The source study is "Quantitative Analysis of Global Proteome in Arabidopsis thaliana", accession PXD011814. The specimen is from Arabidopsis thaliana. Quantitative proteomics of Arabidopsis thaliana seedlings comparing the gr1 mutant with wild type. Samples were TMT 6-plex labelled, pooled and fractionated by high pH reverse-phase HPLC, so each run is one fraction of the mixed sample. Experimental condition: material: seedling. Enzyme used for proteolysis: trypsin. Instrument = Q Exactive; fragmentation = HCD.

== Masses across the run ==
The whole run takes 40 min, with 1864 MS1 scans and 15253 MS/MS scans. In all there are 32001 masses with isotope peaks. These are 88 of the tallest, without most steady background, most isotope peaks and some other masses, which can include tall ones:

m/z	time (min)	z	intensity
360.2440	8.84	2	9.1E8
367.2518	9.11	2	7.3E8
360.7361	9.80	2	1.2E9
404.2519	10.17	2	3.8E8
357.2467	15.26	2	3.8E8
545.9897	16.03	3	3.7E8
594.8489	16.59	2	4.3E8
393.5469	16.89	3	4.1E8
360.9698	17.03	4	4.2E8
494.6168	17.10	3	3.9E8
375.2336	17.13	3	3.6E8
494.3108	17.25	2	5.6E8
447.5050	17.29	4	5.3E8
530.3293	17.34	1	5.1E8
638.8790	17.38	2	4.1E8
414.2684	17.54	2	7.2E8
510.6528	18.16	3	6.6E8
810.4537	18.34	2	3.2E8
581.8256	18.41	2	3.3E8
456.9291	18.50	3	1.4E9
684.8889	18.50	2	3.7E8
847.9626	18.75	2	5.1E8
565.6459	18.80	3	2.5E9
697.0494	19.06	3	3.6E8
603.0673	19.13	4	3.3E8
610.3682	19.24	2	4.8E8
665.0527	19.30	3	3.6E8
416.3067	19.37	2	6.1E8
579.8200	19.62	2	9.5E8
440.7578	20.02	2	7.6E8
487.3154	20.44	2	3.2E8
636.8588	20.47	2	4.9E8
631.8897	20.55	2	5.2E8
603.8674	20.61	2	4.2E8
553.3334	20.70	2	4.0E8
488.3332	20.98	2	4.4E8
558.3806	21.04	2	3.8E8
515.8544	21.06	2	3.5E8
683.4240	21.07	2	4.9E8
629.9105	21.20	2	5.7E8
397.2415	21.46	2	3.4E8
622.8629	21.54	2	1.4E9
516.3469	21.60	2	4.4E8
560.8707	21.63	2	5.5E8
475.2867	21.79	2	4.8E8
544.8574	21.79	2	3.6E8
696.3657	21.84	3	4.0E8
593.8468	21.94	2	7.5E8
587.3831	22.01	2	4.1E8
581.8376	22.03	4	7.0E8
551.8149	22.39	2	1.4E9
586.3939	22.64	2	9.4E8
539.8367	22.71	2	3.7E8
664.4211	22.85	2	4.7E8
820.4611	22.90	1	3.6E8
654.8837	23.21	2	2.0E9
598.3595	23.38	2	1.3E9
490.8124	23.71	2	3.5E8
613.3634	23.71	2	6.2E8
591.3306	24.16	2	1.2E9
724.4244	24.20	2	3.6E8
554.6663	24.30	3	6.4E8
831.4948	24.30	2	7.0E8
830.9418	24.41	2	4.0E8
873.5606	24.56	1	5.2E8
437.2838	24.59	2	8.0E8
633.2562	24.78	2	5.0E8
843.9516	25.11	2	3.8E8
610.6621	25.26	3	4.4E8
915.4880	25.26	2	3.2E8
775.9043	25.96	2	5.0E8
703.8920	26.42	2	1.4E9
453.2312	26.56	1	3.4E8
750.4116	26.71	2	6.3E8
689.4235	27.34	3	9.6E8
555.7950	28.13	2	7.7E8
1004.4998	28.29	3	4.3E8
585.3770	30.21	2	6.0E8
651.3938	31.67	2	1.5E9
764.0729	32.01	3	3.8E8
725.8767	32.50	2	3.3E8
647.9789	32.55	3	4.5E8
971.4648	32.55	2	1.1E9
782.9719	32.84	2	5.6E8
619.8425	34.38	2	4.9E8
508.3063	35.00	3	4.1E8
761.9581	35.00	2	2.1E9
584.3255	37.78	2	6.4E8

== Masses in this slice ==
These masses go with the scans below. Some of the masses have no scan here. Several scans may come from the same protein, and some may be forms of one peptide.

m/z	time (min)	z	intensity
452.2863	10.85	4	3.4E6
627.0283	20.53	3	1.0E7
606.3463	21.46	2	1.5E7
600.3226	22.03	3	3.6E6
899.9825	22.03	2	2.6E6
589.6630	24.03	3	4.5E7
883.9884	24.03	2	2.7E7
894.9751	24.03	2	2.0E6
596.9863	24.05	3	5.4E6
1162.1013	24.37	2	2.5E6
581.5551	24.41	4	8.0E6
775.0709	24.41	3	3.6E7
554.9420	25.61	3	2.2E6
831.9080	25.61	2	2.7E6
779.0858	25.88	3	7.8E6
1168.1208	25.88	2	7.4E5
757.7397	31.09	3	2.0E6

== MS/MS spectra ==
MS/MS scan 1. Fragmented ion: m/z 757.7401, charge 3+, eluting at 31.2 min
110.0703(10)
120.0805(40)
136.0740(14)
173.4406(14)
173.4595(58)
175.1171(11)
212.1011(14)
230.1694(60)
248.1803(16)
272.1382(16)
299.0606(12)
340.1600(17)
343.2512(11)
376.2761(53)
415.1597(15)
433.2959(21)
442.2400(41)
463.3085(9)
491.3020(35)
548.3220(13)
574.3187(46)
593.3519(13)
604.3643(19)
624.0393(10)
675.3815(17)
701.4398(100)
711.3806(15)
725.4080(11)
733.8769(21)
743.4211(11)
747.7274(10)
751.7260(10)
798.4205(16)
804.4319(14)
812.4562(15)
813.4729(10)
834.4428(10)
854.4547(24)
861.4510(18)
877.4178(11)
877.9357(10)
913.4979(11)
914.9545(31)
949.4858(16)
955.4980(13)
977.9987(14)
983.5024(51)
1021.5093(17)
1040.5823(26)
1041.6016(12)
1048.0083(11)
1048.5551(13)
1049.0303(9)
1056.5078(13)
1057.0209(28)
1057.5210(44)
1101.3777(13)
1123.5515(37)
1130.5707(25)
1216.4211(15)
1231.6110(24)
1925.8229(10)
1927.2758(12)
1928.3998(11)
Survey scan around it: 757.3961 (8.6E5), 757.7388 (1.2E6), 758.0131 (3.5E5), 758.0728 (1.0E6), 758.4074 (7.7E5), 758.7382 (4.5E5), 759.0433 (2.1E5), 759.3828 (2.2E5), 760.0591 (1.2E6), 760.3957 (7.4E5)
Proposed sequence: [TMT6plex]-IYSFGGEFTPNQPIDK[TMT6plex]
Reliability: very strong
Other candidates: none
Protein: Thiohydroximate-O-sulfate sulfur/sulfate-lyase (nitrile-forming) NSP1 (NSP1, Q9SDM9) (or a close relative)
Peak identities: 701.44 is y4, 230.17 is intact tag, 376.28 is y1, 983.50 is b7, 120.08 is imm(F), 491.30 is y2, 1040.58 is y7, 1130.57 is b8, 854.45 is b6, 1231.61 is b9, 340.16 is internal PNQ, 812.46 is y5-NH3, 136.07 is imm(Y), 593.35 is b3, 343.25 is b1, 751.73 is p-H2O³⁺

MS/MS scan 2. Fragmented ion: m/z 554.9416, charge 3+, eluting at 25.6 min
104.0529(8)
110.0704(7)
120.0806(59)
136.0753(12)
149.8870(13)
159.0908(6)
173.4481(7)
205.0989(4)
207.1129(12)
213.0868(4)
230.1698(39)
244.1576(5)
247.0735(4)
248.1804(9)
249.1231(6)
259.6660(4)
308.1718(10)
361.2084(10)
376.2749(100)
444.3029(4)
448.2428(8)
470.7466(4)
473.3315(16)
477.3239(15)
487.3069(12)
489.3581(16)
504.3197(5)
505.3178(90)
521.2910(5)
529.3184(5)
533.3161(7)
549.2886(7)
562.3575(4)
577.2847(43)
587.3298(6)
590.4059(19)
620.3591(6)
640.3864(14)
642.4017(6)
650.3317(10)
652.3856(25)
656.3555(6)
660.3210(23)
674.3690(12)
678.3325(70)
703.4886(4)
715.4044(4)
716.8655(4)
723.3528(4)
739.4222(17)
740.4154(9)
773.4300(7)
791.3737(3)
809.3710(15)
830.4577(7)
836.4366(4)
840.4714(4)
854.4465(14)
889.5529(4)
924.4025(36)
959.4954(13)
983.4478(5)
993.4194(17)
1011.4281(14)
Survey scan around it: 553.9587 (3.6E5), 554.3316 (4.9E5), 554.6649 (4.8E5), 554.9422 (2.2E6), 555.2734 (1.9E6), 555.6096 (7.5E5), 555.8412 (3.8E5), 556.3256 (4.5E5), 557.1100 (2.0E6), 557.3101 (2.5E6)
Proposed sequence: [TMT6plex]-MSETMDSFEK[TMT6plex]
Reliability: very strong
Other candidates: none
Protein: ESCRT-related protein CHMP1A (CHMP1A, Q8LE58) (or a close relative)
Peak identities: 376.27 is y1, 505.32 is y2, 678.33 is b4, 120.08 is imm(F), 577.28 is b3, 230.17 is intact tag, 924.40 is b6, 652.39 is y3, 660.32 is b4-H2O, 993.42 is b7-H2O, 739.42 is y4, 809.37 is b5, 1011.43 is b7, 854.45 is y5, 487.31 is y2-H2O, 361.21 is b1, 448.24 is b2, 104.05 is imm(M), 549.29 is a3, 244.16 is y2-H2O²⁺, 247.07 is internal MD, 836.44 is y5-H2O

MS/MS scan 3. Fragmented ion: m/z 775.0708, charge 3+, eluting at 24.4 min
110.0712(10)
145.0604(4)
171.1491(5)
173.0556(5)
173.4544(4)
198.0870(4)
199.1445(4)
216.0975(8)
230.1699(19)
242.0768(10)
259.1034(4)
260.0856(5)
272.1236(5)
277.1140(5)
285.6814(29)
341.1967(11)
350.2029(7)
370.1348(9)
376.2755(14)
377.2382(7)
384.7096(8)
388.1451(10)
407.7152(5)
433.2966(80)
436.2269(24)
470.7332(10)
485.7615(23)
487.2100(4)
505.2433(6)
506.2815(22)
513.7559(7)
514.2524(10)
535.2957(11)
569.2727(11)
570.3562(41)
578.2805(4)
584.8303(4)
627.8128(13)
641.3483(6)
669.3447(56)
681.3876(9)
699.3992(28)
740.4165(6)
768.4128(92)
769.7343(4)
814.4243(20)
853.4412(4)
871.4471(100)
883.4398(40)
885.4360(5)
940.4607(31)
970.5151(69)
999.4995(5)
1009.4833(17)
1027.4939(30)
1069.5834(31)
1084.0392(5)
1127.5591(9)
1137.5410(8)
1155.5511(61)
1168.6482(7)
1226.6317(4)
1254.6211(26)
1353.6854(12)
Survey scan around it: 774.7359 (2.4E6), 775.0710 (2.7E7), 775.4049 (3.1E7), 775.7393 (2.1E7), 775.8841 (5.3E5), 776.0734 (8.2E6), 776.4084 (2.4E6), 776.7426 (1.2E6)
Proposed sequence: [TMT6plex]-FEYVN[Deamidated]GSQVVVGDEHGK[TMT6plex]
Reliability: very strong
Other candidates: none
Protein: Thiohydroximate-O-sulfate sulfur/sulfate-lyase (nitrile-forming) NSP1 (NSP1, Q9SDM9) (or a close relative)
Peak identities: 871.45 is y6, 768.41 is b4, 433.30 is y2, 970.52 is y7, 1155.55 is b8, 669.34 is b3, 570.36 is y3, 883.44 is b5, 940.46 is b6, 1069.58 is y8, 1027.49 is b7, 285.68 is y3²⁺, 699.40 is y4, 1254.62 is b9, 436.23 is y6²⁺, 485.76 is y7²⁺, 506.28 is b2, 814.42 is y5, 230.17 is intact tag, 1009.48 is b7-H2O, 376.28 is y1, 1353.69 is b10, 341.20 is y4-H2O²⁺, 535.30 is y8²⁺, 110.07 is imm(H), 242.08 is internal N[Deamidated]GS-H2O, 388.15 is internal N[Deamidated]GSQ, 681.39 is y4-H2O, 1127.56 is a8, 216.10 is internal SQ, 1137.54 is b8-H2O, 1168.65 is y9, 377.24 is b1, 350.20 is y4²⁺, 740.42 is a4, 641.35 is a3, 173.06 is internal N[Deamidated]G, 407.72 is y5²⁺, 171.15 is internal VV-CO, 260.09 is internal N[Deamidated]GS, 999.50 is a7, 272.12 is internal VN[Deamidated]G, 199.14 is internal VV, 145.06 is internal GS, 584.83 is y9²⁺, 853.44 is y6-H2O, 198.09 is internal SQ-H2O, 1226.63 is a9

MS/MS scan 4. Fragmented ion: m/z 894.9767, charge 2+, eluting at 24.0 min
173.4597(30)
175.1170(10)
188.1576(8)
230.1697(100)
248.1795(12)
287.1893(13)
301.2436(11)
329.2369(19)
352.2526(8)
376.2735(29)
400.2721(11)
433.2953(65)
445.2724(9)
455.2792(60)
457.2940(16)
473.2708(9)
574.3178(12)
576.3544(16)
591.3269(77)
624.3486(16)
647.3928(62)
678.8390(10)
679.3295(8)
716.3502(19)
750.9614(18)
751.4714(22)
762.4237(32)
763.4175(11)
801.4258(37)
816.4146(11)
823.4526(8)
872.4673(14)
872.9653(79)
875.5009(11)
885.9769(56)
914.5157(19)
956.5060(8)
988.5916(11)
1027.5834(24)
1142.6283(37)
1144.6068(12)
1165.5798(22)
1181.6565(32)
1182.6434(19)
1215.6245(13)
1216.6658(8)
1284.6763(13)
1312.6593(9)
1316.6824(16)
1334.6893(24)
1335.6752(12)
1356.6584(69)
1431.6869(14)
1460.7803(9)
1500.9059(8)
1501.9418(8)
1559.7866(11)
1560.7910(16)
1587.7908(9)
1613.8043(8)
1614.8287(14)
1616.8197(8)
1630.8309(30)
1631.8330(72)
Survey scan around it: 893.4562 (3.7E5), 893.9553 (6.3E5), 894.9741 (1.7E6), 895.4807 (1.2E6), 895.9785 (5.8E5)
Proposed sequence: [TMT6plex]-GWTASTTATIDGK[TMT6plex] plus a sodium ion in place of a proton (+21.982 Da), site not determined
Reliability: strong
Other candidates: none
Protein: Thiohydroximate-O-sulfate sulfur/sulfate-lyase (nitrile-forming) NSP1 (NSP1, Q9SDM9)
Peak identities: 230.17 is intact tag, 1356.66 is b11, 433.30 is y2, 885.98 is p-H2O²⁺, 376.27 is y1, 1316.68 is y11, 1215.62 is y10, 287.19 is b1, 1144.61 is y9, 574.32 is b3, 473.27 is b2, 445.27 is a2, 956.51 is y7

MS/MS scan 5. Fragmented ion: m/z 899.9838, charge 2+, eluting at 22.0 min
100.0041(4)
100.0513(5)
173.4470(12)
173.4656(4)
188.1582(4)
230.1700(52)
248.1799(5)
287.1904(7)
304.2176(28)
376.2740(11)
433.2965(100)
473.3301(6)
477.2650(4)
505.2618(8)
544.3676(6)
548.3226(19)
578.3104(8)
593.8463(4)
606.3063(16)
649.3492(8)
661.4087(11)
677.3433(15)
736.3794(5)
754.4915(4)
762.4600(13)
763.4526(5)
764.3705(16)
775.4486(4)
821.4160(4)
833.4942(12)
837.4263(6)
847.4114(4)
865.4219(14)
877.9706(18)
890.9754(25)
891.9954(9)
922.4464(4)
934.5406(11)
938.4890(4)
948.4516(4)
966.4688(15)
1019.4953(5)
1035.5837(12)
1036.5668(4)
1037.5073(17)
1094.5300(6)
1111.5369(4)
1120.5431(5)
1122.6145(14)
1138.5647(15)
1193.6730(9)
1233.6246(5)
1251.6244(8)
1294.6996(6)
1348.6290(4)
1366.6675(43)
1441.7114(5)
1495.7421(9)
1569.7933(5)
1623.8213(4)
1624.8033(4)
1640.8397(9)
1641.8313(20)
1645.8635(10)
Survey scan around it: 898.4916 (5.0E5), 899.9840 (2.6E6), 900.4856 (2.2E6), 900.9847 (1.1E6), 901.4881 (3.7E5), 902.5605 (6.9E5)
Compared with scan 4, the neutral mass is about 10.01 Da heavier. Shared peaks include that scan's b1, y1 and y2. Shifted by that mass: that scan's b11 to 1366.67.
Proposed sequence: [TMT6plex]-GW[Dioxidation]TASTTATIDGK[TMT6plex]
Reliability: strong
Other candidates: none
Protein: Thiohydroximate-O-sulfate sulfur/sulfate-lyase (nitrile-forming) NSP1 (NSP1, Q9SDM9)
Peak identities: 433.30 is y2, 230.17 is intact tag, 1366.67 is b11, 890.98 is p-H2O²⁺, 548.32 is y3, 1037.51 is b8, 606.31 is b3, 764.37 is b5, 677.34 is b4, 1138.56 is b9, 966.47 is b7, 865.42 is b6, 1122.61 is y9, 762.46 is y5, 833.49 is y6, 1035.58 is y8, 661.41 is y4, 934.54 is y7, 376.27 is y1, 1495.74 is y12-NH3, 578.31 is a3, 1251.62 is b10, 505.26 is b2, 649.35 is a4, 287.19 is b1, 1294.70 is y11, 837.43 is a6, 1233.62 is b10-H2O, 1019.50 is b8-H2O, 1120.54 is b9-H2O, 736.38 is a5, 847.41 is b6-H2O, 477.27 is a2, 948.45 is b7-H2O

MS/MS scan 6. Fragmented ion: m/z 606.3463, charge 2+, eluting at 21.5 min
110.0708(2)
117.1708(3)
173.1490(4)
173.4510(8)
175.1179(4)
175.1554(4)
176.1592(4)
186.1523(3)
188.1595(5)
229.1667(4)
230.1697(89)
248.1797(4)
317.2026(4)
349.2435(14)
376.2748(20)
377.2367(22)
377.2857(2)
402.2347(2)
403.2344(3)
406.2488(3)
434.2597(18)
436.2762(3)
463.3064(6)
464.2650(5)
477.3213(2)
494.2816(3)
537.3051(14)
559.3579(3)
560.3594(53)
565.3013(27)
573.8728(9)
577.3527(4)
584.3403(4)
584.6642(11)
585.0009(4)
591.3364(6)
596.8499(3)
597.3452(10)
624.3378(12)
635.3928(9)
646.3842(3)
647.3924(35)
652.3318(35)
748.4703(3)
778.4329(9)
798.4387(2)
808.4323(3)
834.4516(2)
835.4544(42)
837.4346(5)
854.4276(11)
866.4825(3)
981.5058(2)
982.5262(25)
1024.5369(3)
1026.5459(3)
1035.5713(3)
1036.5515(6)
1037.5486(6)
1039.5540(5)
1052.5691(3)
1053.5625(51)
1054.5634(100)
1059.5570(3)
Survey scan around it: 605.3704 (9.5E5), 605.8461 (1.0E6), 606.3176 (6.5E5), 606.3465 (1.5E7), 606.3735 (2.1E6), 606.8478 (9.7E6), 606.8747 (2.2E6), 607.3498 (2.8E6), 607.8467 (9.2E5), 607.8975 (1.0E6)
Proposed sequence: [TMT6plex]-FGMSPSK[TMT6plex]
Reliability: very strong
Other candidates: none
Protein: Cell division control protein 48 homolog A (CDC48A, P54609) (or a close relative)
Peak identities: 230.17 is intact tag, 560.36 is y3, 835.45 is y6, 652.33 is b4, 647.39 is y4, 565.30 is b3, 377.24 is b1, 376.27 is y1, 434.26 is b2, 349.24 is a1, 537.31 is a3, 624.34 is a4, 597.35 is p-H2O²⁺, 778.43 is y5, 463.31 is y2

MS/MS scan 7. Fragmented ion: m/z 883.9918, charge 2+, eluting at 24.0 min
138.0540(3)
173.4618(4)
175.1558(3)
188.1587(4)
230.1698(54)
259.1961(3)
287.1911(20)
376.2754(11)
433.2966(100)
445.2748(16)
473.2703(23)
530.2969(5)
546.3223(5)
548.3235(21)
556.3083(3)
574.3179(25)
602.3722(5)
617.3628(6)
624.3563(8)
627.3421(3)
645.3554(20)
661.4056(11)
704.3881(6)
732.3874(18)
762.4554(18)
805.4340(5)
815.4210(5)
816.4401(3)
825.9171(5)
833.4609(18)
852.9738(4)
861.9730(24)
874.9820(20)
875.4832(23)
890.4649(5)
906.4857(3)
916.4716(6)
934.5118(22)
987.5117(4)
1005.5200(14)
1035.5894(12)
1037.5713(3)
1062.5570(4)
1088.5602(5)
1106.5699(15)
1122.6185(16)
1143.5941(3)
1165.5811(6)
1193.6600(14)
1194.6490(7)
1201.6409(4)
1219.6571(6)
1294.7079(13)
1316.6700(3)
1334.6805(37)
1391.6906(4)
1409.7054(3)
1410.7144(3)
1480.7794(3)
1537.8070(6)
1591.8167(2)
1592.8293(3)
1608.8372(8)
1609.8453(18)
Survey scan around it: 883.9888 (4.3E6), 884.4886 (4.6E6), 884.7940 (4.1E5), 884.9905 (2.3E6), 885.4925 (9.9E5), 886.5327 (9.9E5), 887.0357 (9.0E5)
Relative to scan 4, the neutral mass is about 21.97 Da lighter. Shared peaks include scan 4's b1, b2, b3, y1 and y2. Shifted by that mass: that scan's b11 to 1334.68, y9 to 1122.62, y10 to 1193.66, y11 to 1294.71.
Proposed sequence: [TMT6plex]-GWTASTTATIDGK[TMT6plex]
Reliability: very strong
Other candidates: none
Protein: Thiohydroximate-O-sulfate sulfur/sulfate-lyase (nitrile-forming) NSP1 (NSP1, Q9SDM9)
Peak identities: 433.30 is y2, 230.17 is intact tag, 1334.68 is b11, 574.32 is b3, 473.27 is b2, 875.48 is p-H2O²⁺+i, 548.32 is y3, 287.19 is b1, 645.36 is b4, 874.98 is p-H2O²⁺, 762.46 is y5, 732.39 is b5, 445.27 is a2, 1122.62 is y9, 1106.57 is b9, 1193.66 is y10, 1005.52 is b8, 1294.71 is y11, 1035.59 is y8, 376.28 is y1, 661.41 is y4, 704.39 is a5, 617.36 is a4, 916.47 is b7-H2O, 1219.66 is b10, 546.32 is a3, 1088.56 is b9-H2O, 815.42 is b6-H2O, 987.51 is b8-H2O, 1201.64 is b10-H2O, 1391.69 is b12, 259.20 is a1, 1316.67 is b11-H2O, 1480.78 is y12, 627.34 is b4-H2O, 556.31 is b3-H2O

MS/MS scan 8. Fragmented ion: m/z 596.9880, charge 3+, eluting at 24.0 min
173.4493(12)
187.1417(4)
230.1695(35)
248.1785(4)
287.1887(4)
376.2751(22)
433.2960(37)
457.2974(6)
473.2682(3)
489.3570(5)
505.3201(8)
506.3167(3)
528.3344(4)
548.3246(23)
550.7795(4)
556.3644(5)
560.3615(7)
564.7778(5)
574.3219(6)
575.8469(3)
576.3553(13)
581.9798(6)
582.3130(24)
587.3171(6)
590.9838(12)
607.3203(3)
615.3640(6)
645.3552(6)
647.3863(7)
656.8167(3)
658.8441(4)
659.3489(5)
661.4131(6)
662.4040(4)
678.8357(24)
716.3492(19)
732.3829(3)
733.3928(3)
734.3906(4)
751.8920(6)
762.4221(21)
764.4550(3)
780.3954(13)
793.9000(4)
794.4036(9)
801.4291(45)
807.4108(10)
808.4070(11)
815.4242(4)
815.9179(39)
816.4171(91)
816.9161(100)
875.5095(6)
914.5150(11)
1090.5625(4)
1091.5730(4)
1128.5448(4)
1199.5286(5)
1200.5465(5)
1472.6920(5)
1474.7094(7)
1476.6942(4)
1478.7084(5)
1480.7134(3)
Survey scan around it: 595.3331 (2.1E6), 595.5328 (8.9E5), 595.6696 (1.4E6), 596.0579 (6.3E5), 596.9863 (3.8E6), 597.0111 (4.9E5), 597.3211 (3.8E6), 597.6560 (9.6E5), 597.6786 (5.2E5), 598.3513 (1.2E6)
Proposed sequence: no reliable match

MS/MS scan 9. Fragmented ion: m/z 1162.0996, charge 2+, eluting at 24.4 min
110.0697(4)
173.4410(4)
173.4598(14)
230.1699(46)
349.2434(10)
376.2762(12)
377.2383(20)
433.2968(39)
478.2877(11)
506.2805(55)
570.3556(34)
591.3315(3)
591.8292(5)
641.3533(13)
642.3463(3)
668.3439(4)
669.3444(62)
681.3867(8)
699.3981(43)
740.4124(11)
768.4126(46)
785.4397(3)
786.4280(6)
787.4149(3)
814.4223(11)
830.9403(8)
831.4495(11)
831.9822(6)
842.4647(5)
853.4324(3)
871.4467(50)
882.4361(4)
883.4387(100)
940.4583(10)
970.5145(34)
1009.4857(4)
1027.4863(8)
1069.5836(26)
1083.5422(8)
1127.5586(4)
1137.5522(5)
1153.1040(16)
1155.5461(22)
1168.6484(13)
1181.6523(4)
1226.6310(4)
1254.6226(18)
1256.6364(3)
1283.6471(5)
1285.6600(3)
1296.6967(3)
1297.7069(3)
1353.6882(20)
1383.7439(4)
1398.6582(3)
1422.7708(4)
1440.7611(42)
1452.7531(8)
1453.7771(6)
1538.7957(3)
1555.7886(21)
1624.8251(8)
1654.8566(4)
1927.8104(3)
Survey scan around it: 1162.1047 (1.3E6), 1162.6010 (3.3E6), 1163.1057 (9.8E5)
The same neutral mass as scan 3, in a different charge state and at about the same time. Shared peaks include that scan's y2, y3, y4, y5, y6, y7, y8 and y9.
Proposed sequence: [TMT6plex]-FEYVN[Deamidated]GSQVVVGDEHGK[TMT6plex]
Reliability: very strong
Other candidates: none
Protein: Thiohydroximate-O-sulfate sulfur/sulfate-lyase (nitrile-forming) NSP1 (NSP1, Q9SDM9) (or a close relative)
Peak identities: 883.44 is b5, 669.34 is b3, 506.28 is b2, 871.45 is y6, 230.17 is intact tag, 768.41 is b4, 699.40 is y4, 1440.76 is y12, 433.30 is y2, 970.51 is y7, 570.36 is y3, 1069.58 is y8, 1155.55 is b8, 1555.79 is y13, 1353.69 is b10, 377.24 is b1, 1254.62 is b9, 1153.10 is p-H2O²⁺, 1168.65 is y9, 641.35 is a3, 376.28 is y1, 478.29 is a2, 814.42 is y5, 740.41 is a4, 940.46 is b6, 349.24 is a1, 681.39 is y4-H2O, 1027.49 is b7, 1452.75 is b11, 110.07 is imm(H), 1226.63 is a9, 1383.74 is y11, 1127.56 is a8, 1009.49 is b7-H2O, 1654.86 is y14, 853.43 is y6-H2O

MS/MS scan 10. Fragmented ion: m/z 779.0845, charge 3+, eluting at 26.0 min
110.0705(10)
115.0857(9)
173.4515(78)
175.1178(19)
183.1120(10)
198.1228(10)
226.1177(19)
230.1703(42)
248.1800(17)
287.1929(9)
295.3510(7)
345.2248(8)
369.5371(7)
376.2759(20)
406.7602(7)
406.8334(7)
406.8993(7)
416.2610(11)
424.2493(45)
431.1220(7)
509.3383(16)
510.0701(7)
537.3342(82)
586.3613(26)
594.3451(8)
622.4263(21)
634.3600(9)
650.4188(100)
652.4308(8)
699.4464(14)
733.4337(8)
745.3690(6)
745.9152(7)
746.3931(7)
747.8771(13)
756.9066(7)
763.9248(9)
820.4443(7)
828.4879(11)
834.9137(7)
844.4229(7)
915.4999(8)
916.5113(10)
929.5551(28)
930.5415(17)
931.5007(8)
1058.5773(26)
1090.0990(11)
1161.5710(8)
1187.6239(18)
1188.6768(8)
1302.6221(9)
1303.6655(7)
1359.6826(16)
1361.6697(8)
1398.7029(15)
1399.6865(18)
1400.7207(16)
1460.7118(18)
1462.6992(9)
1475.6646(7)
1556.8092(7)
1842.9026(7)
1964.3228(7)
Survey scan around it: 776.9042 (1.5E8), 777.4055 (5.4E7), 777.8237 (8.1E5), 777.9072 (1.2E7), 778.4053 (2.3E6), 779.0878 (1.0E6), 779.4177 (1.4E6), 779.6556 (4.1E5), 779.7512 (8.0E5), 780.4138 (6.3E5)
Proposed sequence: [TMT6plex]-GHLIPQTGDEETELGLAAVR
Reliability: very strong
Other candidates: none
Protein: Indole glucosinolate O-methyltransferase 5 (IGMT5, Q9SRD4)
Peak identities: 650.42 is b4, 537.33 is b3, 424.25 is b2, 230.17 is intact tag, 929.56 is y9, 586.36 is y6, 1058.58 is y10, 622.43 is a4, 175.12 is y1, 226.12 is internal PQ, 1187.62 is y11, 1460.71 is y14, 1359.68 is y13, 509.34 is a3, 699.45 is y7, 828.49 is y8, 416.26 is y4, 110.07 is imm(H), 198.12 is internal PQ-CO, 287.19 is b1, 345.22 is y3, 834.91 is y16-NH3²⁺, 745.37 is b12-H2O²⁺

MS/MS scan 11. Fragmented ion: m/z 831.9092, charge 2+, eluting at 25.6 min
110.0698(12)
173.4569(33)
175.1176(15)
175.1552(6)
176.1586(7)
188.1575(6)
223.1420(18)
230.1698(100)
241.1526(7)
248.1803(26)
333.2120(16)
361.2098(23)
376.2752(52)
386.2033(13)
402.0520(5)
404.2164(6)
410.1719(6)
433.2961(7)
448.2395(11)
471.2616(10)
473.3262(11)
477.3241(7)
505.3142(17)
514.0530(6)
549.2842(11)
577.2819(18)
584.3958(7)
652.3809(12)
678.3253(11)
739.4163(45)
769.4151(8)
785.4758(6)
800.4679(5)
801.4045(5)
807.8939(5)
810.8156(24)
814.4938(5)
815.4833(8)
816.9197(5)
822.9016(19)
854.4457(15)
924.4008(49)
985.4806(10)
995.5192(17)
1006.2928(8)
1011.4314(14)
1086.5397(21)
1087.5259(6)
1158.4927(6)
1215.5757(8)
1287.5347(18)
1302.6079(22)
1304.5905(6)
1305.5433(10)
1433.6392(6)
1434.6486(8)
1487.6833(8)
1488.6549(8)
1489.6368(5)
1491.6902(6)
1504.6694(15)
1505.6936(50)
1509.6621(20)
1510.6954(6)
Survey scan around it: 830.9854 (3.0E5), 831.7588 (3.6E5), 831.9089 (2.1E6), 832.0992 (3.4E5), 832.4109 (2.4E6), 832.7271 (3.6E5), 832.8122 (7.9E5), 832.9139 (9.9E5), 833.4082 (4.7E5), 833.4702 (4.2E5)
Same neutral mass as scan 2, at another charge and at about the same time. Shared peaks include that scan's b4, b6, b7, y1, y2, y3, y4 and y5.
Proposed sequence: [TMT6plex]-MSETMDSFEK[TMT6plex]
Reliability: very strong
Other candidates: none
Protein: ESCRT-related protein CHMP1A (CHMP1A, Q8LE58) (or a close relative)
Peak identities: 230.17 is intact tag, 376.28 is y1, 924.40 is b6, 739.42 is y4, 361.21 is b1, 1302.61 is y9, 1086.54 is y7, 822.90 is p-H2O²⁺, 577.28 is b3, 1287.53 is b9, 505.31 is y2, 333.21 is a1, 854.45 is y5, 1011.43 is b7, 652.38 is y3, 448.24 is b2, 678.33 is b4, 549.28 is a3, 985.48 is y6, 1215.58 is y8, 1158.49 is b8

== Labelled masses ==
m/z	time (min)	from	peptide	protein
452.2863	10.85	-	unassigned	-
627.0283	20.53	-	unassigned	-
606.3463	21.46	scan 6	[TMT6plex]-FGMSPSK[TMT6plex]	CDC48A (or a close relative)
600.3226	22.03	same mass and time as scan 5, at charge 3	[TMT6plex]-GW[Dioxidation]TASTTATIDGK[TMT6plex]	NSP1
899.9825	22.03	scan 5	[TMT6plex]-GW[Dioxidation]TASTTATIDGK[TMT6plex]	NSP1
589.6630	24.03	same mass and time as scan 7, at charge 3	[TMT6plex]-GWTASTTATIDGK[TMT6plex]	NSP1
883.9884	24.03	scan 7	[TMT6plex]-GWTASTTATIDGK[TMT6plex]	NSP1
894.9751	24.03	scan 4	[TMT6plex]-GWTASTTATIDGK[TMT6plex], carrying a sodium ion in place of a proton (+21.982 Da) at an undetermined site	NSP1
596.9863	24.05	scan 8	unassigned	-
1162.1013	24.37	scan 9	[TMT6plex]-FEYVN[Deamidated]GSQVVVGDEHGK[TMT6plex]	NSP1 (or a close relative)
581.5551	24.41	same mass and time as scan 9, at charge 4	[TMT6plex]-FEYVN[Deamidated]GSQVVVGDEHGK[TMT6plex]	NSP1 (or a close relative)
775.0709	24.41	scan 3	[TMT6plex]-FEYVN[Deamidated]GSQVVVGDEHGK[TMT6plex]	NSP1 (or a close relative)
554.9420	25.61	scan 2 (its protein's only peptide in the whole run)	[TMT6plex]-MSETMDSFEK[TMT6plex]	CHMP1A (or a close relative) (rests on one peptide)
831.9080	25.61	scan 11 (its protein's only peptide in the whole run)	[TMT6plex]-MSETMDSFEK[TMT6plex]	CHMP1A (or a close relative) (rests on one peptide)
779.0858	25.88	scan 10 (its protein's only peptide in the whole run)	[TMT6plex]-GHLIPQTGDEETELGLAAVR	IGMT5 (rests on one peptide)
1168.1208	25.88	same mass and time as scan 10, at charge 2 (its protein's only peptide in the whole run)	[TMT6plex]-GHLIPQTGDEETELGLAAVR	IGMT5 (rests on one peptide)
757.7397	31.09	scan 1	[TMT6plex]-IYSFGGEFTPNQPIDK[TMT6plex]	NSP1 (or a close relative)

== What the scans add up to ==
- Scans 1, 3, 4, 5, 7 and 9: 3 peptides of Thiohydroximate-O-sulfate sulfur/sulfate-lyase (nitrile-forming) NSP1 (NSP1, Q9SDM9). These scans cover residues 41-57, 178-193 and 431-443 of its 470 residues. 2 of the peptides could also come from a close relative.